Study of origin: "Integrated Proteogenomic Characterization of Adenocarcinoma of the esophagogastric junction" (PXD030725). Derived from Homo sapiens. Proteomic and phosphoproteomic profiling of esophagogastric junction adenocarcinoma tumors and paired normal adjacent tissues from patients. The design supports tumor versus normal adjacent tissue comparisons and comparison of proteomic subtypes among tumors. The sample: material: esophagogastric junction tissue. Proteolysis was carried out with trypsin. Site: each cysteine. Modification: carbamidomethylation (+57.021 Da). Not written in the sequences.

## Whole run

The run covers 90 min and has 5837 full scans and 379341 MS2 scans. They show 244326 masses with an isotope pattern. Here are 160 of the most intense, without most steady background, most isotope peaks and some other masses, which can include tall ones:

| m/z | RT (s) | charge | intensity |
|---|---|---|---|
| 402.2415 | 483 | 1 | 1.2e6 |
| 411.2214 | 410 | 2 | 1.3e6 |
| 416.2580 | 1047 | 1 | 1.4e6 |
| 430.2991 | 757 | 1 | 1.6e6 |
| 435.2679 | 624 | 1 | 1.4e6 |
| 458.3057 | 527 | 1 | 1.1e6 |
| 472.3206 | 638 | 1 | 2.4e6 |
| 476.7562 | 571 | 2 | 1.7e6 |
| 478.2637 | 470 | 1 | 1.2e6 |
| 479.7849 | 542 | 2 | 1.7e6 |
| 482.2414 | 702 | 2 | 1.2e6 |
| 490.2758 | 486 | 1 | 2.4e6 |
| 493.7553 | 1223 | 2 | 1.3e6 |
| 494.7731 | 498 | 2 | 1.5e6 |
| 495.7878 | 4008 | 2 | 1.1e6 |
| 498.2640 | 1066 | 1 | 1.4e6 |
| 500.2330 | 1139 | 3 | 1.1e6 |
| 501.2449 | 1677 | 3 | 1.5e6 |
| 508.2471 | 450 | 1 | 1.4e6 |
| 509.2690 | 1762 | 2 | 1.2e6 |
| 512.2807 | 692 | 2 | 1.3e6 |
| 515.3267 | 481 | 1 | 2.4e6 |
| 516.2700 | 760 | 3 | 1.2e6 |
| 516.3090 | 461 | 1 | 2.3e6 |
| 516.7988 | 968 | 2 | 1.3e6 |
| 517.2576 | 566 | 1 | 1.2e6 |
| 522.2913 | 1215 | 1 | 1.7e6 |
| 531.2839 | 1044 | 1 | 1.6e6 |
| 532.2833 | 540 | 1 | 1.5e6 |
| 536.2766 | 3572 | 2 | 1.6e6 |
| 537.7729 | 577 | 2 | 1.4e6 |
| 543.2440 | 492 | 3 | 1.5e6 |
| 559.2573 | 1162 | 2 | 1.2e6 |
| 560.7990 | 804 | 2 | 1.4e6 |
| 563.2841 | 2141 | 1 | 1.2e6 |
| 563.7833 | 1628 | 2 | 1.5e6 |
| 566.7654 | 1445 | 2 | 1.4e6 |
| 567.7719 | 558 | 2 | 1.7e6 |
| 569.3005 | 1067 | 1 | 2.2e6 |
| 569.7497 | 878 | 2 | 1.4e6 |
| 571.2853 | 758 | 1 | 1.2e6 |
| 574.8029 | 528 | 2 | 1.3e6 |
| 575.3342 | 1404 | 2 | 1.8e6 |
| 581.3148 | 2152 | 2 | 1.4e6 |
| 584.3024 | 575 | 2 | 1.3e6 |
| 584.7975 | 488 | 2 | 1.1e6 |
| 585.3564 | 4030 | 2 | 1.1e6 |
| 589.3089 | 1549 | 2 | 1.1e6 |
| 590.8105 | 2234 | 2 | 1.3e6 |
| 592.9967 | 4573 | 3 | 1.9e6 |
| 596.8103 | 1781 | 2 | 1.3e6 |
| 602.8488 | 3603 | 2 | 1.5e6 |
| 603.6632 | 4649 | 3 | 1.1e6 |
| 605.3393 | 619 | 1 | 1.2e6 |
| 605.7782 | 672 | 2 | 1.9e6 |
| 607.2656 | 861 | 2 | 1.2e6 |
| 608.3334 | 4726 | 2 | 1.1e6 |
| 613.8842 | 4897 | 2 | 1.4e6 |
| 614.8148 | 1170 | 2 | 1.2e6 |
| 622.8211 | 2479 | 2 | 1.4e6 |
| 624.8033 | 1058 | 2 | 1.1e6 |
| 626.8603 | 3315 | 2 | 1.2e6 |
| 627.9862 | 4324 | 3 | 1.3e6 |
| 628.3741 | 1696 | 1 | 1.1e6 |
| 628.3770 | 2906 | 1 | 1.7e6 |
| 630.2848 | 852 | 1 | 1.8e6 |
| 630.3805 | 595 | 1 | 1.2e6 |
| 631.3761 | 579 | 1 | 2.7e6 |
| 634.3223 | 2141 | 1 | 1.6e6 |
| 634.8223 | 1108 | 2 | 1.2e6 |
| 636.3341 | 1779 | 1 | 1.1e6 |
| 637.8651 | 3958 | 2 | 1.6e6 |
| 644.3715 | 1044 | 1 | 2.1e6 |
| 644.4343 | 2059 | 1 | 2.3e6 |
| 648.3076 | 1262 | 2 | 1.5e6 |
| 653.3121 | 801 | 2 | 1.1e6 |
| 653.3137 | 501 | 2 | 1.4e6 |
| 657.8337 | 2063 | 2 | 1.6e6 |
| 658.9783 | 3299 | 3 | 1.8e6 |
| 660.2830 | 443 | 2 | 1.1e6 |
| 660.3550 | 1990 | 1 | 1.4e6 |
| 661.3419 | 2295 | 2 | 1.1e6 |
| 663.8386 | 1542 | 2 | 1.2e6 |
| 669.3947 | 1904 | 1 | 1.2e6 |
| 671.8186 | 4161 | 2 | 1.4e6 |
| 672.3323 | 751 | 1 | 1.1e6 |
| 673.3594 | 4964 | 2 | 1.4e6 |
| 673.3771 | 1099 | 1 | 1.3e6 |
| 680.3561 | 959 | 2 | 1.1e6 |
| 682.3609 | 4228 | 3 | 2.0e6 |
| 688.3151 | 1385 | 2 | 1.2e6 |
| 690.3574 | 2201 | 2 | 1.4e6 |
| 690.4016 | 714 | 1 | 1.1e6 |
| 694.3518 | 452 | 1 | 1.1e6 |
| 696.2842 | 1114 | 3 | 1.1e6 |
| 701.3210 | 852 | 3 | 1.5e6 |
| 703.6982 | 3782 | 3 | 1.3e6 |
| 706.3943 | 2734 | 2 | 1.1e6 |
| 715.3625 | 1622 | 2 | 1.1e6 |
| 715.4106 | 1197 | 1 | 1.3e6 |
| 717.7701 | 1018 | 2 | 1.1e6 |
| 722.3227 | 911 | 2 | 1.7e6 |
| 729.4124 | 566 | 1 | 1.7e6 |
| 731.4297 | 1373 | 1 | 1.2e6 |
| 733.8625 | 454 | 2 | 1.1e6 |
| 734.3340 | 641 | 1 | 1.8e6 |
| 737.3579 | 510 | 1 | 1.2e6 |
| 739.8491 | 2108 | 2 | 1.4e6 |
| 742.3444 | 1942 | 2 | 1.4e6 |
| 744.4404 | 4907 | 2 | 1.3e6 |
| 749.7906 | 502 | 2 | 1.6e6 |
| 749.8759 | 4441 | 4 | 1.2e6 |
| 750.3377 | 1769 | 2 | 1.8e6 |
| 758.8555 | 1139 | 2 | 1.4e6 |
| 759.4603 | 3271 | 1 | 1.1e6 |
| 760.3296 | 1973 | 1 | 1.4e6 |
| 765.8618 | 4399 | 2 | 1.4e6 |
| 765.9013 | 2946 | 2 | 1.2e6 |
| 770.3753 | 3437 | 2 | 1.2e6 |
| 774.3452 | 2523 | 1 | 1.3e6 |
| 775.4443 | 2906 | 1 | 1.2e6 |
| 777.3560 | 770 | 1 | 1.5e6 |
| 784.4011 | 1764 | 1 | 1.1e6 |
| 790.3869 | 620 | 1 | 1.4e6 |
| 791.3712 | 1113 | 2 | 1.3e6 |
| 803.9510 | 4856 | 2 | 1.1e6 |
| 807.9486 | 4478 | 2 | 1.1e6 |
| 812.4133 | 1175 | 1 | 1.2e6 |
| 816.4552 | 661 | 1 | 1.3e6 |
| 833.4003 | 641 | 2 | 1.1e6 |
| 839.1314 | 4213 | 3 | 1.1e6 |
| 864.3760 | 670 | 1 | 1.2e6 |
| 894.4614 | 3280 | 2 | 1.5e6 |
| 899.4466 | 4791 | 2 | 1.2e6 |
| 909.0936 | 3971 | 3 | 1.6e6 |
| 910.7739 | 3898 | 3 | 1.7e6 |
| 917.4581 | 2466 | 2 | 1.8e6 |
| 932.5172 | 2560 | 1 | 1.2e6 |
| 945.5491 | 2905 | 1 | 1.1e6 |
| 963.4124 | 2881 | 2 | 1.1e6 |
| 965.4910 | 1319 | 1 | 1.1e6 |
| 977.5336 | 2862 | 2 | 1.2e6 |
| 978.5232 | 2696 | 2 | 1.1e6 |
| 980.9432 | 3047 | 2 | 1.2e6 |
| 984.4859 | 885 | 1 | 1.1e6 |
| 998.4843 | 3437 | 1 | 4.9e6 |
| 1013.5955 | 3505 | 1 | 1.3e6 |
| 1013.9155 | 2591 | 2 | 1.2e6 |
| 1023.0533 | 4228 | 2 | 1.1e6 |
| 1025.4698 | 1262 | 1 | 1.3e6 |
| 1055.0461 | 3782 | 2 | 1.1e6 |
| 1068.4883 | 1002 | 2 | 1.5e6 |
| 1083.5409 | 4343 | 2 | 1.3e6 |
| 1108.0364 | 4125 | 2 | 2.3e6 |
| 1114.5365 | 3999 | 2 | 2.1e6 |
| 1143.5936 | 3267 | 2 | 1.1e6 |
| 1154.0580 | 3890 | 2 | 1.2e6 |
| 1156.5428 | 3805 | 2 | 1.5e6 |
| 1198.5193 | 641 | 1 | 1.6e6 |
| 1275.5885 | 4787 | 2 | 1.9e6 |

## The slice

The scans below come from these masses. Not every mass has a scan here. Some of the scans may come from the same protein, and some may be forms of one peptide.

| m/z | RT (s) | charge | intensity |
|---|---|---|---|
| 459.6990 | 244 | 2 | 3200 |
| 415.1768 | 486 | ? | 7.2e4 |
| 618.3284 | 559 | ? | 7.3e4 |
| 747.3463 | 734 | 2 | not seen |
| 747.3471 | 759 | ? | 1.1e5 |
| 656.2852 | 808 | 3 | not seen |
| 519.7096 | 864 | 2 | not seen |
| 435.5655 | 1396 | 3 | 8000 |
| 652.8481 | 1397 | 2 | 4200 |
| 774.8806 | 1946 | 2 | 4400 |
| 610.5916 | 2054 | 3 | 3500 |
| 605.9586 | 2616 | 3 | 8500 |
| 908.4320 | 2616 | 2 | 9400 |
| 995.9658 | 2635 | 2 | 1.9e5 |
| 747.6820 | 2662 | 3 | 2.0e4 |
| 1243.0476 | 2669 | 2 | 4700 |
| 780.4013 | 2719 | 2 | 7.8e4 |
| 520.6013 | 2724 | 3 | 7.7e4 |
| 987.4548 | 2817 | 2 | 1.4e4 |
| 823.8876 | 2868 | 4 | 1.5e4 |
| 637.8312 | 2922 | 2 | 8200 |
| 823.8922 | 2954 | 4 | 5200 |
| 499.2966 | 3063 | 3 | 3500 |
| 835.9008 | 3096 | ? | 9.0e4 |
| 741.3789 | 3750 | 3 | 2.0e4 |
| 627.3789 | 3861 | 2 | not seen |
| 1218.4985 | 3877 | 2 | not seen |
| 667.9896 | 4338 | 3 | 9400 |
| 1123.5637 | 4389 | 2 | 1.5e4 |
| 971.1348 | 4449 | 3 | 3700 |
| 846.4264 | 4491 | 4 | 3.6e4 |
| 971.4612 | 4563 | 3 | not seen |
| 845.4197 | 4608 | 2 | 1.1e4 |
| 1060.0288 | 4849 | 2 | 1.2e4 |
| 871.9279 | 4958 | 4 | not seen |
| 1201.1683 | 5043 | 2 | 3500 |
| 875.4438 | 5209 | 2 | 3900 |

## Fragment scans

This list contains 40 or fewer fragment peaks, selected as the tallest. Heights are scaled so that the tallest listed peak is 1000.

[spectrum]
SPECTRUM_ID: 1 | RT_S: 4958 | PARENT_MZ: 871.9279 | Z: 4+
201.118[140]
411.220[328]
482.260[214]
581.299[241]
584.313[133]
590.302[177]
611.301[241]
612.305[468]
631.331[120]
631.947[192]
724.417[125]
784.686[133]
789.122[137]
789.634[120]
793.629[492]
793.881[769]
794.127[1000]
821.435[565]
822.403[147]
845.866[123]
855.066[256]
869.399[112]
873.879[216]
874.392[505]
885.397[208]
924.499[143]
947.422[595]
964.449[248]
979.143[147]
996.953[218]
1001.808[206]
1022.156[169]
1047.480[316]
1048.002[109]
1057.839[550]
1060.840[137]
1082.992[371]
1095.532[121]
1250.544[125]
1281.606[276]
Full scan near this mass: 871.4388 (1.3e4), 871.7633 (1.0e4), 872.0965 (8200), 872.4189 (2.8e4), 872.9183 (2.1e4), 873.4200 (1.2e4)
Identified fragments: internal-PALE (411.220); internal-PALEA (482.260); internal-PALEAE (611.301); y16^3 (631.947); b7 (724.417); y28^4 (793.629); y28^4 isotope (793.881); y28^4 2nd isotope (794.127); y15^2 (873.879); y7 (885.397); b9 (924.499); y16^2 (947.422); y17^2 (996.953); y26^3 (1001.808); y18^2 (1047.480); y28^3 (1057.839); y19^2 (1082.992); y29^3 (1095.532); y10 (1250.544)
Best hit: SLLPALEAEPLWATVFGSQSHHEVTMSYPMR, 90%

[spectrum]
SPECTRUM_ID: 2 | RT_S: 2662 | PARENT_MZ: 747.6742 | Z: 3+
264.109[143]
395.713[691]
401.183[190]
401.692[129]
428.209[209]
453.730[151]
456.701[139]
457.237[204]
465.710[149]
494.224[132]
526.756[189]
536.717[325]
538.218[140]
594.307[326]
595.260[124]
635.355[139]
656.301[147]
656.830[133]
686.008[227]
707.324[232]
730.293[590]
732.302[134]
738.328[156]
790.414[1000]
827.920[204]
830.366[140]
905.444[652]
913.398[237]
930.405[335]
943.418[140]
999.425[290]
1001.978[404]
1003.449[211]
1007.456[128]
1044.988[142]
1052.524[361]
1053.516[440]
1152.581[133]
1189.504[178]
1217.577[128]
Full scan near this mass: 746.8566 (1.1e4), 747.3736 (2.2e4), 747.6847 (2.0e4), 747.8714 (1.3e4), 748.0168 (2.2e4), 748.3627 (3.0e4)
Identified fragments: y7^2 (395.713); b8-H2O^2 (456.701); y4 (457.237); b8^2 (465.710); y9^2 (526.756); b9-H2O^2 (536.717); y5 (594.307); b10^2 (595.260); y11^2 (656.301); b6 (730.293); y7 (790.414); y8 (905.444); b8-NH3 (913.398); b8 (930.405); b16^2 (943.418); y9 (1052.524); b10 (1189.504)
Best hit: SCRPNDVTCVFDPVHTISH, 90%

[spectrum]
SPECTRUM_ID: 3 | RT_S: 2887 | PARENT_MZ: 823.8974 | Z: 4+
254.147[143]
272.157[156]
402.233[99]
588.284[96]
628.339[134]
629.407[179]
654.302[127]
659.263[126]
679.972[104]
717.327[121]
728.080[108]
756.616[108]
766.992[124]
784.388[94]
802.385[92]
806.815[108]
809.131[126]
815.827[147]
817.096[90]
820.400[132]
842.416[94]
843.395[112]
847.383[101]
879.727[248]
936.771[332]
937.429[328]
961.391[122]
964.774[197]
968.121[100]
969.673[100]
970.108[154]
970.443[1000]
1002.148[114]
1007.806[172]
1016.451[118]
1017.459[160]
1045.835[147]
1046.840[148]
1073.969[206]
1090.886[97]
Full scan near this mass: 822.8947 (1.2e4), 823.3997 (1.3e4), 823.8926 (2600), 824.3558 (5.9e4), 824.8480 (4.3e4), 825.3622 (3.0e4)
Identified fragments: b3-H2O (254.147); b3 (272.157); y21^3 (847.383); y22^3 (879.727); y25^3 (970.108); y26^3 (1007.806); y17^2 (1016.451); y18^2 (1073.969)
Best hit: ASLLTGLPQHQN(+0.98)GMYGLHQDVHHFNSFDK, 45%; alternatively ASLLTGLPQHQNGMYGLHQDVHHFNSFDK selected as M+1, 5%

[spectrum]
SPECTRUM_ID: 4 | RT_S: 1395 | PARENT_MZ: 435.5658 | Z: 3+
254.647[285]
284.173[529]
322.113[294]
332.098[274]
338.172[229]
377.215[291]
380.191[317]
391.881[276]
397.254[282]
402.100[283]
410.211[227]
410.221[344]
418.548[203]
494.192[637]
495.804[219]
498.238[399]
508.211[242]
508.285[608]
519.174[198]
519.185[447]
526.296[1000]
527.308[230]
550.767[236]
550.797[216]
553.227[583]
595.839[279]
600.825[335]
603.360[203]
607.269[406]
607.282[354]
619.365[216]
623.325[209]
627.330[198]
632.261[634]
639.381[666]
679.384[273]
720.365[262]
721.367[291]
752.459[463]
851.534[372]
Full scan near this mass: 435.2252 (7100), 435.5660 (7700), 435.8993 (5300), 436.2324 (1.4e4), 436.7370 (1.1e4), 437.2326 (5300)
Identified fragments: y4-H2O^2 (254.647); y2 (284.173); internal-ELH (380.191); y3 (397.254); y4-H2O (508.285); y4 (526.296); b5 (553.227); y10^2 (595.839); y5 (639.381); y6 (752.459); y7 (851.534)
Best hit: NDSHVLIELHK, 99%

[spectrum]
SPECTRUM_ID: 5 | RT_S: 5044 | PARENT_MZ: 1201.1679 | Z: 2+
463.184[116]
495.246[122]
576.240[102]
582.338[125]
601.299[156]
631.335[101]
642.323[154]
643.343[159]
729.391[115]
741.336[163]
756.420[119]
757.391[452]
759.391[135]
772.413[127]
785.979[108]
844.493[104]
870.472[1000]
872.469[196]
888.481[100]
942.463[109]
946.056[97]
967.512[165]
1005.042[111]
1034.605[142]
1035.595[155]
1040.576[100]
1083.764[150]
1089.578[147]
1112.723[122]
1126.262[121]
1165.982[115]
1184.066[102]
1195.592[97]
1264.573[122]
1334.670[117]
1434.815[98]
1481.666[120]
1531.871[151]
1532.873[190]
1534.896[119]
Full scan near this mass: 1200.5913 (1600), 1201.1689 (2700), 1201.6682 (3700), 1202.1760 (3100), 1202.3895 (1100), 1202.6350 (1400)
Identified fragments: a8 (729.391); b8 (757.391); b9 (870.472); y17^2 (888.481); b10 (967.512); y10 (1034.605); y14 (1434.815); y15 (1531.871); y15 isotope (1532.873)
Best hit: LVGGADLMLPGLVMPPAGLPQVQK, 60%

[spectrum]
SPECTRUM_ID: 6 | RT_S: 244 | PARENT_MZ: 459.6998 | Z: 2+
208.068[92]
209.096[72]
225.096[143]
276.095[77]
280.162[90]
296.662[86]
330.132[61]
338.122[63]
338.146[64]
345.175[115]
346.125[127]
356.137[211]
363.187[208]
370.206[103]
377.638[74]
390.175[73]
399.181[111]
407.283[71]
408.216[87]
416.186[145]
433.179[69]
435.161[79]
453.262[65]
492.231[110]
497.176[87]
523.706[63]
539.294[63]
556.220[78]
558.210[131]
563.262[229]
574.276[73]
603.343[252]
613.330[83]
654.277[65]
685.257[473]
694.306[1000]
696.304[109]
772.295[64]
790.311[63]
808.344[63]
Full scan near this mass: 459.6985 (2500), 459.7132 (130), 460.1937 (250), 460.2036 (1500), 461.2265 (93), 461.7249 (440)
Identified fragments: b2 (225.096); internal-AEE (330.132); b3-H2O (338.122); y3-H2O (345.175); internal-EES (346.125); b3 (356.137); y3 (363.187); b7-H2O^2 (377.638); y7^2 (416.186); y4 (492.231); b5 (556.220); y5 (563.262); b6 (685.257); y6 (694.306); b7 (772.295)
Best hit: SHMAEESK, 99%

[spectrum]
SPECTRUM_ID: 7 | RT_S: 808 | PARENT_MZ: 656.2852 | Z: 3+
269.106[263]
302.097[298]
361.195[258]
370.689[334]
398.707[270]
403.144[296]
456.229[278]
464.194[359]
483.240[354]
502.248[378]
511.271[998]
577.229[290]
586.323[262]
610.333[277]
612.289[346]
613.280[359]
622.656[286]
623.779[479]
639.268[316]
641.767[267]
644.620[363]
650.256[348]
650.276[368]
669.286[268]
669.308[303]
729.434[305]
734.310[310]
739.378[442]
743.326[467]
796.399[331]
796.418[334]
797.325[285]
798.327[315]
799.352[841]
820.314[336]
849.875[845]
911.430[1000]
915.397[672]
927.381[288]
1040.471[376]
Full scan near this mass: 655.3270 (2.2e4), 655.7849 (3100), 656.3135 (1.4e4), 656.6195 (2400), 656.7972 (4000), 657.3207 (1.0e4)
Identified fragments: b2 (269.106); internal-EN(+0.98)G (302.097); y6-H2O^2 (361.195); y7^2 (398.707); b8^2 (464.194); b4 (483.240); y4 (511.271); b10-H2O^2 (577.229); y5 (610.333); b5 (612.289); prec-H2O^3 (650.276); y12-H2O^2 (669.286); b6 (669.308); y13-NH3^2 (734.310); y6 (739.378); y7 (796.399); b14^2 (797.325); y14^2 (799.352); y15^2 (849.875); y8 (911.430); y16^2 (915.397); b8 (927.381); y9 (1040.471)
Best hit: HMTLEGEEEN(+0.98)GEVHQAR, 99%

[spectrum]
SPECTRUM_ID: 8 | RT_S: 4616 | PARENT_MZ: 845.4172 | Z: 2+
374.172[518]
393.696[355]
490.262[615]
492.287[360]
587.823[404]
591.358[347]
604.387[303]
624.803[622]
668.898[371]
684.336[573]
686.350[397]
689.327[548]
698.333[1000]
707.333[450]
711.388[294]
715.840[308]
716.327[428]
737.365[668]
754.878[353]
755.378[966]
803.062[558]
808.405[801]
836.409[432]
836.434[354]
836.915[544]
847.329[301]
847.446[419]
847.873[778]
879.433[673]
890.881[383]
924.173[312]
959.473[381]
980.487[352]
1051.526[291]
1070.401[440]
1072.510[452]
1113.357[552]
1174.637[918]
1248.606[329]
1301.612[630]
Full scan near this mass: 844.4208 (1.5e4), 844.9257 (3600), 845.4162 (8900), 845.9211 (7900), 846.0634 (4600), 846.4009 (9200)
Identified fragments: b4 (490.262); b10^2 (624.803); y5 (686.350); b11-H2O^2 (689.327); b11^2 (698.333); b6-NH3 (716.327); b12^2 (754.878); prec-H2O^2 (836.409); prec-NH3^2 (836.915); y8 (1072.510); b10 (1248.606); y10 (1301.612)
Best hit: FLQTQDDRPFFLY, 99%

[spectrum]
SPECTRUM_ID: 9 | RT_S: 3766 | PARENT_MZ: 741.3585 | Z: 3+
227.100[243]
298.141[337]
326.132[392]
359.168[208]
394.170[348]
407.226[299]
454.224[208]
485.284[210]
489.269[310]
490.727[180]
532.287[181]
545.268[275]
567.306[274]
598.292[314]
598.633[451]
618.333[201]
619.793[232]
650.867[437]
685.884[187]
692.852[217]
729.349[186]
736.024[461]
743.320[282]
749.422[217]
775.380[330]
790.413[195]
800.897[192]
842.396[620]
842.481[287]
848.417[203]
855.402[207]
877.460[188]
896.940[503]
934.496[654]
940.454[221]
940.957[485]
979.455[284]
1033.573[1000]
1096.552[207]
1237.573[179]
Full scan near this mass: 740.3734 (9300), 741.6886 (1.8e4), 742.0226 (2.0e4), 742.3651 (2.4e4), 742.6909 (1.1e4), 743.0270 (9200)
Identified fragments: b3-NH3 (326.132); internal-PFN (359.168); y3 (407.226); y7 (842.396); y14^2 (848.417); y15^2 (896.940); y16^2 (940.454); y16^2 isotope (940.957); y8 (979.455)
Best hit: QDVSPFNVVAWHGNYTPYK, 90%

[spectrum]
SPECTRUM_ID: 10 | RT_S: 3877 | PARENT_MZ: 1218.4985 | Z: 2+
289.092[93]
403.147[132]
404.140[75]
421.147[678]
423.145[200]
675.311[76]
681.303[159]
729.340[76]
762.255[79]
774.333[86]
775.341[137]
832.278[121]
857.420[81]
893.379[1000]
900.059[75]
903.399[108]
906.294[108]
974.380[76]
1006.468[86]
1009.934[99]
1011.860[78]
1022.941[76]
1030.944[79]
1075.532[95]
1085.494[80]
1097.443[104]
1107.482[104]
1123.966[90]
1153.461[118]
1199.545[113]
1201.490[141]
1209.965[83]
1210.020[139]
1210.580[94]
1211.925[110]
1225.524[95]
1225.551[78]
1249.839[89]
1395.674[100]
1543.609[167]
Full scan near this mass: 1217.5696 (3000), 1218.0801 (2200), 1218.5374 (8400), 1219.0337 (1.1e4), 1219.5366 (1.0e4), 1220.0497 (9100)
Identified fragments: y3 (421.147); y5 (681.303); b6 (762.255); y7 (893.379); y8 (1006.468); prec-NH3^2 (1209.965); b13 (1543.609)
Best hit: DIDECESGIHNCLPDFICQN, 90%

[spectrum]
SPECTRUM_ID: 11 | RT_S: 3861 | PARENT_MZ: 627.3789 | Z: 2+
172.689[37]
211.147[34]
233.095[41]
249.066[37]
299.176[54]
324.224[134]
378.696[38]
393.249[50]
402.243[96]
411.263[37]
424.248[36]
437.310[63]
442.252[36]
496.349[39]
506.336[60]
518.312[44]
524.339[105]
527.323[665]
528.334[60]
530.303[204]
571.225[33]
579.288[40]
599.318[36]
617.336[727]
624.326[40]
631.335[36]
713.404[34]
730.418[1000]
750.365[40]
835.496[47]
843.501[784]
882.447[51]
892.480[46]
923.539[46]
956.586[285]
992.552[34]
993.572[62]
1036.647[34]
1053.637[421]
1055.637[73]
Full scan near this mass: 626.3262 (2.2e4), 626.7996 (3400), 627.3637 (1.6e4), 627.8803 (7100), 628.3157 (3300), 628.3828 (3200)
Identified fragments: internal-LPL (324.224); b4-H2O (393.249); y4 (402.243); b4 (411.263); internal-LPLL (437.310); a5 (496.349); b5-H2O (506.336); y10-H2O^2 (518.312); b5 (524.339); y10^2 (527.323); y5 (530.303); y6-H2O (599.318); y6 (617.336); y7 (730.418); b8-NH3 (835.496); y8 (843.501); y9 (956.586); y10 (1053.637)
Best hit: SLPLLLSQAGVR, 99%

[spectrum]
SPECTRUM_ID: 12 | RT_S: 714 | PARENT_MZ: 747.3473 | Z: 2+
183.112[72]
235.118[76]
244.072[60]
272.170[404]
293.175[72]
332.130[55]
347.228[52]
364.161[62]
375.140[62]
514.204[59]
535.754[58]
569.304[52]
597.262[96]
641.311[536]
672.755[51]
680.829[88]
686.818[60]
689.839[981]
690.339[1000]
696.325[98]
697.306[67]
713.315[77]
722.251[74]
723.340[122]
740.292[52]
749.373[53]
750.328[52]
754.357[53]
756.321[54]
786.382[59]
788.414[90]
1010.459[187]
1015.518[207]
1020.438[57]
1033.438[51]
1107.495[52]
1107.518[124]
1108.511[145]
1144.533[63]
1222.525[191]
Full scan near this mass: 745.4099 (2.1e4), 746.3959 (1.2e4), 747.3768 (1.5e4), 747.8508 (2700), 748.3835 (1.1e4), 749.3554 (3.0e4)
Identified fragments: internal-PH (235.118); y2 (272.170); b3-H2O (332.130); internal-PHE (364.161); y11^2 (641.311); y12-H2O^2 (680.829); y12^2 (689.839); y12^2 isotope (690.339); y9 (1015.518); b10 (1107.495); b11 (1222.525)
Best hit: DPHETQNLATDPR, 90%

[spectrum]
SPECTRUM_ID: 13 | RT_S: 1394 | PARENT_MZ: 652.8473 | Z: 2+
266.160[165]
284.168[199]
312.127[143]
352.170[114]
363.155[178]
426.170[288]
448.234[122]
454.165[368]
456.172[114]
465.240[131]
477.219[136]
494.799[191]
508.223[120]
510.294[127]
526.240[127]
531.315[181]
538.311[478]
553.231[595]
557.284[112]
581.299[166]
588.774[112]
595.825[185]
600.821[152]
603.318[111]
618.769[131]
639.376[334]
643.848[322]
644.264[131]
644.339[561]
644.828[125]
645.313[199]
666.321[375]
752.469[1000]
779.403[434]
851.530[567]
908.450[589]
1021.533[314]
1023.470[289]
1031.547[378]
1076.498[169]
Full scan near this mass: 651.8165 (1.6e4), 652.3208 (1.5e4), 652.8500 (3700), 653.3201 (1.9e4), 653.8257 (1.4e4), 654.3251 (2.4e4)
The same neutral mass as scan 4, at another charge and at about the same time. Shared peaks include scan 4's b5, y2, y5, y6, y7 and y10^2.
Identified fragments: y2-H2O (266.160); y2 (284.168); a4 (426.170); b4 (454.165); y8^2 (494.799); y9^2 (538.311); b5 (553.231); y10^2 (595.825); y5 (639.376); prec-H2O^2 (643.848); prec-NH3^2 (644.339); b6 (666.321); y6 (752.469); b7 (779.403); y7 (851.530); b8 (908.450); b9 (1021.533)
Best hit: NDSHVLIELHK, 99%

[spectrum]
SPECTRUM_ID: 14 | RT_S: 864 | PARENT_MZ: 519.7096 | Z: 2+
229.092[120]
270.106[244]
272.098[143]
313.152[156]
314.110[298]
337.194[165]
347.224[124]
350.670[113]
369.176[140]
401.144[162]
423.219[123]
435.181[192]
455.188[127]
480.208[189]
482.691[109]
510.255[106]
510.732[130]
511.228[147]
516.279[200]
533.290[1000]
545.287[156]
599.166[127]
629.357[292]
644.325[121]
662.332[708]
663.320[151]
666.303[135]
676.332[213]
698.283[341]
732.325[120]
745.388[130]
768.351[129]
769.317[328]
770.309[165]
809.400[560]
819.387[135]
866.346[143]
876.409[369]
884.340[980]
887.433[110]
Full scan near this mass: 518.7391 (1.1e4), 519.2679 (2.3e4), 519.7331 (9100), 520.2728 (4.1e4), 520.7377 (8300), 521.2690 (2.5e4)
Identified fragments: b3 (270.106); y3 (423.219); y8-NH3^2 (482.691); y5 (698.283); y6 (769.317); y7-H2O (866.346); y7 (884.340)
Best hit: GPDADCFEK, 98%

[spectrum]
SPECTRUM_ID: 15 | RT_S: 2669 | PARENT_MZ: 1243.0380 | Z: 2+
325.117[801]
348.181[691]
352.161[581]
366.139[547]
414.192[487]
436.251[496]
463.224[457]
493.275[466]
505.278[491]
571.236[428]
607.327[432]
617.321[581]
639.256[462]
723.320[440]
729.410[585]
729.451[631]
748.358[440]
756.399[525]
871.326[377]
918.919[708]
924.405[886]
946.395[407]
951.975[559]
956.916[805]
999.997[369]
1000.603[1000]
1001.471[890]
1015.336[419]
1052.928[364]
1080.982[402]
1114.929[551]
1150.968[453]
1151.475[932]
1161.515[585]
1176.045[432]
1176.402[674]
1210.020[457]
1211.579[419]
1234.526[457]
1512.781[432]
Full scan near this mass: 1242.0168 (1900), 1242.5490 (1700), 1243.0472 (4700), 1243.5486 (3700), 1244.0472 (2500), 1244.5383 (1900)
Identified fragments: b8 (729.410); y20^2 (1150.968); y20^2 isotope (1151.475); prec-NH3^2 (1234.526)
Best hit: ALLSSSGLNEYEEENEEEDAEK, 60%

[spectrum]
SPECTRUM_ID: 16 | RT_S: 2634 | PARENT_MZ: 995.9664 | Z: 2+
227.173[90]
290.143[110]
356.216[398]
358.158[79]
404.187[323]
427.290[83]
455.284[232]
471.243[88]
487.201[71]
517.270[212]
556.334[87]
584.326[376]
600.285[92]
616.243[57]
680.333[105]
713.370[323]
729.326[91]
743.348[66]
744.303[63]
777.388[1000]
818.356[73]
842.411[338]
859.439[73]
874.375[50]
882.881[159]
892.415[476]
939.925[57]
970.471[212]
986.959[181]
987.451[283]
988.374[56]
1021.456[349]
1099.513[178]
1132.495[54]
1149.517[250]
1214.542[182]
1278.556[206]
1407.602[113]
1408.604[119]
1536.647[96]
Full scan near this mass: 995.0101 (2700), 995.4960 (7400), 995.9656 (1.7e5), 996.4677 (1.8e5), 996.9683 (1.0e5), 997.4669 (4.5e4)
Identified fragments: b2 (227.173); y2 (290.143); b3 (356.216); internal-EVE (358.158); y3 (404.187); a4 (427.290); b4 (455.284); internal-IEVE (471.243); internal-EVEE (487.201); y4 (517.270); a5 (556.334); b5 (584.326); y5 (680.333); b6 (713.370); y6 (777.388); y13^2 (818.356); b7 (842.411); y14-NH3^2 (874.375); y14^2 (882.881); y7 (892.415); b8 (970.471); prec-H2O^2 (986.959); prec-NH3^2 (987.451); y8 (1021.456); b9 (1099.513); y9-NH3 (1132.495); y9 (1149.517); b10 (1214.542); y10 (1278.556); y11 (1407.602); y11 isotope (1408.604); y12 (1536.647)
Best hit: IIEVEEEQEDPYLNDR, 99%

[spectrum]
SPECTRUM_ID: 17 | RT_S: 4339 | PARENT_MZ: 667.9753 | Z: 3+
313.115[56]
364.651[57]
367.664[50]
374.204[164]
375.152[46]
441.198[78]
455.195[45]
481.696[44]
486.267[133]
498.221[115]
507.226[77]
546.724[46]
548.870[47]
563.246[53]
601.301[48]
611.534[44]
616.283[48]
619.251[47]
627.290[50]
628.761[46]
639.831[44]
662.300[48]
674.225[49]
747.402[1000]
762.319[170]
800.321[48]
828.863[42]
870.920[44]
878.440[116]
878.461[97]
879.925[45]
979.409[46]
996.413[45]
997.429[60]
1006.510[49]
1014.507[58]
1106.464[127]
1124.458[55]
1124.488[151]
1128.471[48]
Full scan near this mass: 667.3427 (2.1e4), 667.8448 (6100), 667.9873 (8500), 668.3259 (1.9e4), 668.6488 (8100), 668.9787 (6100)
Identified fragments: y6^2 (374.204); b7^2 (455.195); internal-PQIF (486.267); internal-PQIFD (601.301); b10-H2O^2 (619.251); prec-NH3^3 (662.300); y6 (747.402); b6 (762.319); y14-H2O^2 (870.920); y7 (878.440); y14^2 (879.925); b8-NH3 (979.409); b8 (996.413); y8 (1006.510); b9-H2O (1106.464); b9 (1124.488)
Best hit: DQAHFYFSQMPQIFDK, 90%

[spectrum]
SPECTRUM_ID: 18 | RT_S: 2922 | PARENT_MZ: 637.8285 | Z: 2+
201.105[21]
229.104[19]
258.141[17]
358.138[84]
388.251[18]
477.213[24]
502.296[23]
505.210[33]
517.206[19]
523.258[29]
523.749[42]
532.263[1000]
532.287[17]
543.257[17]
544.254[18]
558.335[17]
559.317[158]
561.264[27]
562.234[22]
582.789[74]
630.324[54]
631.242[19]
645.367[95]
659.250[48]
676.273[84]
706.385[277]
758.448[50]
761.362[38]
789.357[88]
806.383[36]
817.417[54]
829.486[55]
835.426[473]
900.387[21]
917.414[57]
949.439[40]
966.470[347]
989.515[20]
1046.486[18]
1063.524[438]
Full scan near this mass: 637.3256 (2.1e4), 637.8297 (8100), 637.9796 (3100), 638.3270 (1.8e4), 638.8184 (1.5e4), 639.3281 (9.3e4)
Identified fragments: a3 (258.141); b5 (517.206); y5 (558.335); y6 (645.367); y7 (758.448); y8 (829.486); y9 (989.515)
Best hit: GDLCAISLVGNR, 90%

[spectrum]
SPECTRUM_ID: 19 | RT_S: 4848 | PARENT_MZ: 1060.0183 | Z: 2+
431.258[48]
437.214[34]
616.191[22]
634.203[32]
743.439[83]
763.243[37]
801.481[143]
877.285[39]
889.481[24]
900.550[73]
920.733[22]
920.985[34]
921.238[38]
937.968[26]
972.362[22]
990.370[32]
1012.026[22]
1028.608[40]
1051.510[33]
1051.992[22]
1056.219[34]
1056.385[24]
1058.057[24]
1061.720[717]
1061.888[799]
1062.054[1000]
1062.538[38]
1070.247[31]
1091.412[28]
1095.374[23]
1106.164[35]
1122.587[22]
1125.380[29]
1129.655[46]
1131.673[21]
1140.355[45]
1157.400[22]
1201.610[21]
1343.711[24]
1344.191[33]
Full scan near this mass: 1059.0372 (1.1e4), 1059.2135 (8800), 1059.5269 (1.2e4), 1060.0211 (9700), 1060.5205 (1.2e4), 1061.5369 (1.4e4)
Identified fragments: y4 (431.258); b5-H2O (616.191); b5 (634.203); b6 (763.243); y8 (801.481); b7 (877.285); y9 (900.550); y17^2 (937.968); b8-H2O (972.362); b8 (990.370); y10 (1028.608); b9 (1091.412); y11 (1129.655)
Best hit: EDEMEENLTQVGSILGNLK, 99%

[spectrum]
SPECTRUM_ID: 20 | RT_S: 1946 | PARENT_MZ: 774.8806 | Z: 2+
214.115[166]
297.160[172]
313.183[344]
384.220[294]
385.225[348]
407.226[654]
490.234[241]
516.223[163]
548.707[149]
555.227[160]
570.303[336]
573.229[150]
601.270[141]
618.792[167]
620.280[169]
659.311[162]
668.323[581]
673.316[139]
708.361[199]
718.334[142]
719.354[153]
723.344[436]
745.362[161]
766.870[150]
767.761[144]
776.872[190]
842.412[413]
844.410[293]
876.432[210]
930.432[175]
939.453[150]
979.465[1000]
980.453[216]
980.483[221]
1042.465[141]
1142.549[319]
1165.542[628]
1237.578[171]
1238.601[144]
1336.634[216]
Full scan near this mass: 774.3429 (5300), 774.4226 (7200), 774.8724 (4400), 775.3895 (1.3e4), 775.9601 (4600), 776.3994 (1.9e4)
Compared with scan 9, the neutral mass is about 673.31 Da lighter. Recurring here: that scan's y3, y7 and y8.
Identified fragments: b2 (214.115); b3 (313.183); b4 (384.220); y3 (407.226); y8^2 (490.234); b5 (570.303); y10^2 (618.792); y11-H2O^2 (659.311); y11^2 (668.323); y7 (842.412); y8 (979.465); b10 (1142.549); y9 (1165.542)
Best hit: NVVAWHGNYTPYK, 99%

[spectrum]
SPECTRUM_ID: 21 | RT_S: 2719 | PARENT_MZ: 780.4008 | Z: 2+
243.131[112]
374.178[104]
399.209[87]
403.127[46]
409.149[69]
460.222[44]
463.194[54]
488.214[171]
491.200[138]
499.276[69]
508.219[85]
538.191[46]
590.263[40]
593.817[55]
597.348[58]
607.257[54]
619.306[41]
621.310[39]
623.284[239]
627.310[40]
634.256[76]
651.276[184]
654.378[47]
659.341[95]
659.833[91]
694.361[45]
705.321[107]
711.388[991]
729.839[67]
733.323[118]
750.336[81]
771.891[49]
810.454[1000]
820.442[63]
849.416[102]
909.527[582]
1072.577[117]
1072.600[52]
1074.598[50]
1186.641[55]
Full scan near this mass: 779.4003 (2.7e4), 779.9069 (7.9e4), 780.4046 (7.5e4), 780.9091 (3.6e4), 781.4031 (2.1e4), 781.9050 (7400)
Identified fragments: b2 (243.131); b3 (374.178); y3 (399.209); a4 (460.222); b4 (488.214); internal-MNYV (508.219); y11^2 (593.817); y5 (597.348); a5 (623.284); b5-NH3 (634.256); b5 (651.276); y6 (654.378); y12^2 (659.341); y7-NH3 (694.361); y7 (711.388); b6-NH3 (733.323); b6 (750.336); prec-NH3^2 (771.891); y8 (810.454); b7 (849.416); y9 (909.527); y10 (1072.600); y11 (1186.641)
Best hit: LEMNYVVGGVVSHR, 99%

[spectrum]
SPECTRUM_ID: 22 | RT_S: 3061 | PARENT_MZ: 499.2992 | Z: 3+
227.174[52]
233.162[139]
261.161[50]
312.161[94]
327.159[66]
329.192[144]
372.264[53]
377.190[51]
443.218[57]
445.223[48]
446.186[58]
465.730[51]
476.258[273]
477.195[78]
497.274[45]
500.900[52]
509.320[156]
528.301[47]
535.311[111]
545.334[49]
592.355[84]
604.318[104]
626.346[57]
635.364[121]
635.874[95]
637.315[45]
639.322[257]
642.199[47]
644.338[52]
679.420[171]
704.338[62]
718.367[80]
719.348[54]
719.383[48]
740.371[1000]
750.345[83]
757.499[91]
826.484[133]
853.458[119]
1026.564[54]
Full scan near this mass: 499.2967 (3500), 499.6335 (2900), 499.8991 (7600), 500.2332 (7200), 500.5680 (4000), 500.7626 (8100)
Identified fragments: b2 (227.174); y3 (372.264); y4 (509.320); y10^2 (535.311); y12^2 (635.364); y6 (679.420); y7 (826.484)
Best hit: LLSLSGVFAVHKPK, 90%

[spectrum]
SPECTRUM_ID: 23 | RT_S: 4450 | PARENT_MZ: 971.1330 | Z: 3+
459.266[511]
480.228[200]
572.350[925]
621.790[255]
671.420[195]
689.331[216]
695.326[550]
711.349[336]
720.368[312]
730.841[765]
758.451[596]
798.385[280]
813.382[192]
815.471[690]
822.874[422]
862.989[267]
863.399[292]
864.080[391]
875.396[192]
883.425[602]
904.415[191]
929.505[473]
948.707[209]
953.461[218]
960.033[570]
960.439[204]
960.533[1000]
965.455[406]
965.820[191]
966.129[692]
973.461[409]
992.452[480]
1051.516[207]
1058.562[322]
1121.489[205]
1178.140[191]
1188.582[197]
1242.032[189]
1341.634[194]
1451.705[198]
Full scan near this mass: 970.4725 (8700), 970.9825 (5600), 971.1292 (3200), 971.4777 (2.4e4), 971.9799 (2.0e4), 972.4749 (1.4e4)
Identified fragments: y4 (459.266); y5 (572.350); b11^2 (621.790); y6 (671.420); b12^2 (695.326); b7 (720.368); b13^2 (730.841); y7 (758.451); y8 (815.471); b8 (883.425); y9 (929.505); prec-NH3^3 (965.455); y10 (1058.562); y13 (1451.705)
Best hit: HVGPETVYPFDFAYTEENGSVLQVGR, 90%

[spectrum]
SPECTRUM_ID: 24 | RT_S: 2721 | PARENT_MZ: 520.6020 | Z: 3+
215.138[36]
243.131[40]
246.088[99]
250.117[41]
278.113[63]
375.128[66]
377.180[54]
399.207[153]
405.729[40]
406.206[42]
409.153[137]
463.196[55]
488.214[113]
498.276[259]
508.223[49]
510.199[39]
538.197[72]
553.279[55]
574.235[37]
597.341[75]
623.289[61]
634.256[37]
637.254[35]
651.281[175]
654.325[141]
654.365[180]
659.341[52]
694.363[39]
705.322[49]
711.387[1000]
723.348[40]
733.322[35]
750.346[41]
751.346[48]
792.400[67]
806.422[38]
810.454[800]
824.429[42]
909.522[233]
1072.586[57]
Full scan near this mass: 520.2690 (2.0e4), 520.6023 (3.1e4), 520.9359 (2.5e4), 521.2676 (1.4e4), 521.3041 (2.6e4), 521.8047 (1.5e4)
Same neutral mass as scan 21, at another charge and at about the same time. Recurring here: that scan's y3, y5, y6, y7, y8, y9, y10 and y12^2.
Identified fragments: a2 (215.138); b2 (243.131); internal-MN (246.088); internal-NY-CO (250.117); internal-NY (278.113); internal-EMN (375.128); internal-NYV (377.180); y3 (399.207); y8^2 (405.729); internal-MNY (409.153); b4 (488.214); y4 (498.276); internal-MNYV (508.223); internal-EMNY (538.197); y5 (597.341); b5-NH3 (634.256); b5 (651.281); y6 (654.365); y12^2 (659.341); y7-NH3 (694.363); y7 (711.387); b6-NH3 (733.322); b6 (750.346); y8 (810.454); y9 (909.522); y10 (1072.586)
Best hit: LEMNYVVGGVVSHR, 99%

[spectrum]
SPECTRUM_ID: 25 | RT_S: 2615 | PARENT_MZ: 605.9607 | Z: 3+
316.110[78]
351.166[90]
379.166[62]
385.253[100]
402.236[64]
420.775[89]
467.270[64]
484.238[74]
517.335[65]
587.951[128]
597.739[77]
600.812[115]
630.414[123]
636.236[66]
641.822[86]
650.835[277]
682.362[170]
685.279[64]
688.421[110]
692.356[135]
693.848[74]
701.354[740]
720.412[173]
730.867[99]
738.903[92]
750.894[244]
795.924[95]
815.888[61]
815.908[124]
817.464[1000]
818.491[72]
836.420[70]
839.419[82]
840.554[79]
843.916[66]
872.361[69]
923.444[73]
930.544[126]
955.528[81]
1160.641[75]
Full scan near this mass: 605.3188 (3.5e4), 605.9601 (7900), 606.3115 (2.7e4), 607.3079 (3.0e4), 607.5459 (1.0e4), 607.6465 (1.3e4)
Identified fragments: b3 (316.110); y11-H2O^2 (641.822); y11^2 (650.835); y6 (688.421); y12-H2O^2 (692.356); y12^2 (701.354); y13^2 (750.894); y7 (817.464); y15^2 (843.916)
Best hit: EGEVTTMNHEDLSLLK, 90%

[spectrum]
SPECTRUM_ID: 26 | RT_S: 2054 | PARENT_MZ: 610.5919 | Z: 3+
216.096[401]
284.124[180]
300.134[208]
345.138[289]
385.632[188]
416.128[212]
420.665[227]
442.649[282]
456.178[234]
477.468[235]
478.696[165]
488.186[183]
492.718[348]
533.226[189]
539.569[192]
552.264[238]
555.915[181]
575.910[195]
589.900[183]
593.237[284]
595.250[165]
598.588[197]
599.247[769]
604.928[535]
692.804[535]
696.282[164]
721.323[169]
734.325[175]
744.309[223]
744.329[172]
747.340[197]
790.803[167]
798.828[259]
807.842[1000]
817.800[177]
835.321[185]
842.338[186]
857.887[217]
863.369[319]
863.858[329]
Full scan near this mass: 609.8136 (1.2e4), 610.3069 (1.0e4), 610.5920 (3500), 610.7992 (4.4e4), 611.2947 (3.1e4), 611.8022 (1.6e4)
Identified fragments: none
Best hit: none found

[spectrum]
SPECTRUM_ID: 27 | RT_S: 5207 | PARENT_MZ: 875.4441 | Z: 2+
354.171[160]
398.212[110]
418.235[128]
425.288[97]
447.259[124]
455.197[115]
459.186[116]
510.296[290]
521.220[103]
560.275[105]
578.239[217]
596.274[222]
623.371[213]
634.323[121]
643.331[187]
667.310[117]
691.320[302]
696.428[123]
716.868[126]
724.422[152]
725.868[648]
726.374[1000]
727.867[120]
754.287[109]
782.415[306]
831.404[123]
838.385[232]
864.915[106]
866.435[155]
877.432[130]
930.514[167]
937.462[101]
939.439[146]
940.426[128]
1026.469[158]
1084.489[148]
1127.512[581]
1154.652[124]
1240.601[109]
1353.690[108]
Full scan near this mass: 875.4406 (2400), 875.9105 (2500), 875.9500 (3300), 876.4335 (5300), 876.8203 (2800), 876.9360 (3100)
Identified fragments: b5 (510.296); y4 (521.220); y5 (578.239); b6 (623.371); y6 (691.320); a7 (696.428); y13-H2O^2 (716.868); b7 (724.422); y13^2 (725.868); y13^2 isotope (726.374); y14^2 (782.415); y7 (838.385); prec-H2O^2 (866.435); y8 (939.439); y9 (1026.469); y10 (1127.512); b11-H2O (1154.652); y11 (1240.601); y12 (1353.690)
Best hit: ADLPLLTSTFLGSHMF, 99%

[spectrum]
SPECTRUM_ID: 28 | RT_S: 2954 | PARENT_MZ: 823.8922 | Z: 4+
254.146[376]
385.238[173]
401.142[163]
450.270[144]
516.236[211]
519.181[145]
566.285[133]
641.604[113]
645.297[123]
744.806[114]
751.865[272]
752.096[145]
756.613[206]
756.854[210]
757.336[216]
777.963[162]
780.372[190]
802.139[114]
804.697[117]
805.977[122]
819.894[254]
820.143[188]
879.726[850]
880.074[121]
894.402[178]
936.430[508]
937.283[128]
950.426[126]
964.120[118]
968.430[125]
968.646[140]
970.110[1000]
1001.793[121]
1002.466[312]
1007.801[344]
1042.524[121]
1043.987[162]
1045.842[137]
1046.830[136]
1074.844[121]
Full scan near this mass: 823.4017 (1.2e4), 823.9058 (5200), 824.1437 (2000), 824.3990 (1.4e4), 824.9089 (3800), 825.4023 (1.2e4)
Identified fragments: b3-H2O (254.146); b4 (385.238); y8^2 (516.236); y20^3 (804.697); y22^3 (879.726); y7 (894.402); y24^3 (936.430); y25^3 (970.110); y26^3 (1007.801)
Best hit: ASLLTGLPQHQN(+0.98)GMYGLHQDVHHFNSFDK, 60%; alternatively ASLLTGLPQHQNGMYGLHQDVHHFNSFDK selected as M+1, 10%

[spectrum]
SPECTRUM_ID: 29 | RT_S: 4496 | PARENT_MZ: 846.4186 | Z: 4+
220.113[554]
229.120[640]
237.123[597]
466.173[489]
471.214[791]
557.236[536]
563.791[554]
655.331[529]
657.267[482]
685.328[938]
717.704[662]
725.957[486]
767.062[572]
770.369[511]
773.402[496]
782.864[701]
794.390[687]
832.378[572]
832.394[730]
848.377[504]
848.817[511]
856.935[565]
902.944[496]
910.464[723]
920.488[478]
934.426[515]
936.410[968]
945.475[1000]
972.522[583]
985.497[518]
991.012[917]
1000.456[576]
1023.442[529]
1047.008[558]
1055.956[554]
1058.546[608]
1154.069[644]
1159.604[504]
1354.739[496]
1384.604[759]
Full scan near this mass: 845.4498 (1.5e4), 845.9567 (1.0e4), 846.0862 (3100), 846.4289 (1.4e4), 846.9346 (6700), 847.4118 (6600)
Identified fragments: y6 (685.328); y14^2 (773.402); b7-NH3 (832.378); y7 (832.394); y16^2 (902.944); y8 (945.475); b18^2 (1047.008); y9 (1058.546); b20-H2O^2 (1154.069); y10 (1159.604)
Best hit: EQPYHPPDIKPLYCVPASMTLLFQESGHK, 90%

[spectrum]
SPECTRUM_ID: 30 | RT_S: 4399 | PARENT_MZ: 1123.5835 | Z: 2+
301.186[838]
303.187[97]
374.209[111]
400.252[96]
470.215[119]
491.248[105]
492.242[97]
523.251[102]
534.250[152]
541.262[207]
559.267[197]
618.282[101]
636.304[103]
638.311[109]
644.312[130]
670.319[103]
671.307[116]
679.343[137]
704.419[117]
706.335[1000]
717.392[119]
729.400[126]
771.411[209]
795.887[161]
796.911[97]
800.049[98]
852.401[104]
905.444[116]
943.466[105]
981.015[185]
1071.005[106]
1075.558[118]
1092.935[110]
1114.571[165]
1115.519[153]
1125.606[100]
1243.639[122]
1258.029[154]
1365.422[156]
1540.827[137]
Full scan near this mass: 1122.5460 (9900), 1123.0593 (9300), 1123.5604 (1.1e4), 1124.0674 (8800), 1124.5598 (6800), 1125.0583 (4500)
Identified fragments: y3 (301.186); y4 (400.252); b5-H2O (470.215); b6-H2O (541.262); b6 (559.267); b7 (706.335); y7 (729.400); y19^2 (981.015); prec-H2O^2 (1114.571); y15 (1540.827)
Best hit: ADVTTAFPTLGTDQVSELVPGK, 90%

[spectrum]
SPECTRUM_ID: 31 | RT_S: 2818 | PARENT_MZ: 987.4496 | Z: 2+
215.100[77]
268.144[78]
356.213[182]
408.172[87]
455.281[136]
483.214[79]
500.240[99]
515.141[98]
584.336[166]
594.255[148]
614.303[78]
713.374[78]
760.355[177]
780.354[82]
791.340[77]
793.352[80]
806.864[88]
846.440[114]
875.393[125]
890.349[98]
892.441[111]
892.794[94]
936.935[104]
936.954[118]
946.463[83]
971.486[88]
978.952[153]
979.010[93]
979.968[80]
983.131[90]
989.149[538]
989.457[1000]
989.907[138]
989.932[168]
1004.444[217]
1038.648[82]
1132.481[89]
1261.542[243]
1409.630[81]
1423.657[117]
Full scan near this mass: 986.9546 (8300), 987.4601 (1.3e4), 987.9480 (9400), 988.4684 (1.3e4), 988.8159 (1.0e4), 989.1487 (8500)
Relative to scan 16, this peptide measures about 17.03 Da lighter. The peaks in common include that scan's b3, b4, b5 and b6. Moved by the same mass: scan 16's y4 to 500.240, y6 to 760.355, y7 to 875.393, y8 to 1004.444, y9 to 1132.481.
Identified fragments: b3 (356.213); b4 (455.281); y4-NH3 (483.214); y4 (500.240); b5 (584.336); b6 (713.374); y6 (760.355); y7 (875.393); prec-NH3^2 (978.952); y8 (1004.444); y9 (1132.481); y10 (1261.542)
Best hit: IIEVEEEQEDPYLN(-17.03)DR, 70%

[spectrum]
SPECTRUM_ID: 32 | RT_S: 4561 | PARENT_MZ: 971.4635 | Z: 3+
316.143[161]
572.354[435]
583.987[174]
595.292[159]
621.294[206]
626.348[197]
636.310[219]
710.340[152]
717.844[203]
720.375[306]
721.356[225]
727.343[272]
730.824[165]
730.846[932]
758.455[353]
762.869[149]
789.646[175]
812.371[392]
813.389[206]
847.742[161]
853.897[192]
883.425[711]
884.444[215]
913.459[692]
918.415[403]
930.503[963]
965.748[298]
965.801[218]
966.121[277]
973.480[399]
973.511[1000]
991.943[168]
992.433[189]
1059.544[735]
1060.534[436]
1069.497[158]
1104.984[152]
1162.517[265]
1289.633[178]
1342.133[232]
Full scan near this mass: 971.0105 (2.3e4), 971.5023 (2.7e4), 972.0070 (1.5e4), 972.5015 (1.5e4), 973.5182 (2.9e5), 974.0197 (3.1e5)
Compared with scan 23, the neutral mass is about 0.99 Da heavier. Shared peaks include scan 23's b7, b8, b13^2, y5 and y7. Moved by the same mass: that scan's y9 to 930.503, y10 to 1059.544.
Identified fragments: y5 (572.354); b6 (621.294); y12-H2O^2 (636.310); y13-H2O^2 (717.844); b7 (720.375); b13^2 (730.846); y7 (758.455); b14^2 (812.371); b15-H2O^2 (853.897); b8 (883.425); y9-NH3 (913.459); b16-H2O^2 (918.415); y9 (930.503); prec-NH3^3 (965.801); b17^2 (991.943); y10 (1059.544); b21-NH3^2 (1162.517); y12 (1289.633)
Best hit: HVGPETVYPFDFAYTEEN(+0.98)GSVLQVGR, 85%

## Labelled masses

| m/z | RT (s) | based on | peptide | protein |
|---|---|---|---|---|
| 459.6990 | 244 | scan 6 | SHMAEESK | TRIP10 |
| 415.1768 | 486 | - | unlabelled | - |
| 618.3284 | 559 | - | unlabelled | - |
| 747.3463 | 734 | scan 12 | DPHETQNLATDPR | SGSH |
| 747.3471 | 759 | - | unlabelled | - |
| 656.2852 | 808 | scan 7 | HMTLEGEEEN(+0.98)GEVHQAR | EIF2D |
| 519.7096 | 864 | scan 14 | GPDADCFEK | HGD |
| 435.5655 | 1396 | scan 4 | NDSHVLIELHK | TRIP10 |
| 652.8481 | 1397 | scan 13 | NDSHVLIELHK | TRIP10 |
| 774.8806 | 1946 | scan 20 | NVVAWHGNYTPYK | HGD |
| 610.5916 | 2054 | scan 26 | unlabelled | - |
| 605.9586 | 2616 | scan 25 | EGEVTTMNHEDLSLLK | SUPV3L1 |
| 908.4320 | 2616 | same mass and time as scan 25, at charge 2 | EGEVTTMNHEDLSLLK | SUPV3L1 |
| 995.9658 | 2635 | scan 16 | IIEVEEEQEDPYLNDR | FBLN1 |
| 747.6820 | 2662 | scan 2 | SCRPNDVTCVFDPVHTISH | FBLN1 |
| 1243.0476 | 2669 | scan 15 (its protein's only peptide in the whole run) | ALLSSSGLNEYEEENEEEDAEK (uncertain) | MFSD4B, if the peptide is right (rests on one peptide) |
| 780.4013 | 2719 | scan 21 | LEMNYVVGGVVSHR | FBLN1 |
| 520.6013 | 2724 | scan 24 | LEMNYVVGGVVSHR | FBLN1 |
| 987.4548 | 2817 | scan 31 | IIEVEEEQEDPYLN(-17.03)DR (uncertain) | FBLN1, if the peptide is right |
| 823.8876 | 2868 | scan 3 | ASLLTGLPQHQN(+0.98)GMYGLHQDVHHFNSFDK (only a guess) | SGSH, if the peptide is right |
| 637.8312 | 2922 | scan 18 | GDLCAISLVGNR | EIF2D |
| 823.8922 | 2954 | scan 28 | ASLLTGLPQHQN(+0.98)GMYGLHQDVHHFNSFDK (uncertain) | SGSH, if the peptide is right |
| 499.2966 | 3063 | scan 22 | LLSLSGVFAVHKPK | TRUB1 |
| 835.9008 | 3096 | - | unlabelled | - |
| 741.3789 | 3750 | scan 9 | QDVSPFNVVAWHGNYTPYK | HGD |
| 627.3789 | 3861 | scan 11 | SLPLLLSQAGVR | SGSH |
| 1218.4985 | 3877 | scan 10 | DIDECESGIHNCLPDFICQN | FBLN1 |
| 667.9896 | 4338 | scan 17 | DQAHFYFSQMPQIFDK | TRIP10 |
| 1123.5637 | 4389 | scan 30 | ADVTTAFPTLGTDQVSELVPGK | EIF2D |
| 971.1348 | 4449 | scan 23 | HVGPETVYPFDFAYTEENGSVLQVGR | SGSH |
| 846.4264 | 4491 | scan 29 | EQPYHPPDIKPLYCVPASMTLLFQESGHK | EIF2D |
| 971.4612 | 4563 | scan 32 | HVGPETVYPFDFAYTEEN(+0.98)GSVLQVGR | SGSH |
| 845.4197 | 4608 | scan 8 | FLQTQDDRPFFLY | SGSH |
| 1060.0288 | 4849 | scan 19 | EDEMEENLTQVGSILGNLK | SNAP23 |
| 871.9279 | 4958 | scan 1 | SLLPALEAEPLWATVFGSQSHHEVTMSYPMR | SGSH |
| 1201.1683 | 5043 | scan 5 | LVGGADLMLPGLVMPPAGLPQVQK (uncertain) | EIF2D, if the peptide is right |
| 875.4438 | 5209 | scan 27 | ADLPLLTSTFLGSHMF | EIF2D |

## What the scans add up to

- Scans 1, 8, 11, 12, 23 and 32: 5 peptides of N-sulphoglucosamine sulphohydrolase (SGSH, P51688). These scans cover residues 106-117, 125-150, 162-174, 347-377 and 444-456 of its 502 residues. Scans 3 and 28 may belong here too.
- Scans 2, 10, 16, 21 and 24: 4 peptides of Fibulin-1 (FBLN1, P23142). These scans cover residues 164-179, 262-281, 580-598 and 676-689 of its 703 residues. Scan 31 may belong here too.
- Scans 4, 6, 13 and 17: 3 peptides of Cdc42-interacting protein 4 (TRIP10, Q15642). These scans cover residues 180-187, 200-215 and 263-273 of its 601 residues.
- Scans 7, 18, 27, 29 and 30: 5 peptides of Eukaryotic translation initiation factor 2D (EIF2D, P41214). These scans cover residues 24-45, 130-141, 217-233, 283-298 and 373-401 of its 584 residues. Scan 5 may belong here too.
- Scans 9, 14 and 20: 3 peptides of Homogentisate 1,2-dioxygenase (HGD, Q93099). These scans cover residues 258-276 and 372-380 of its 445 residues.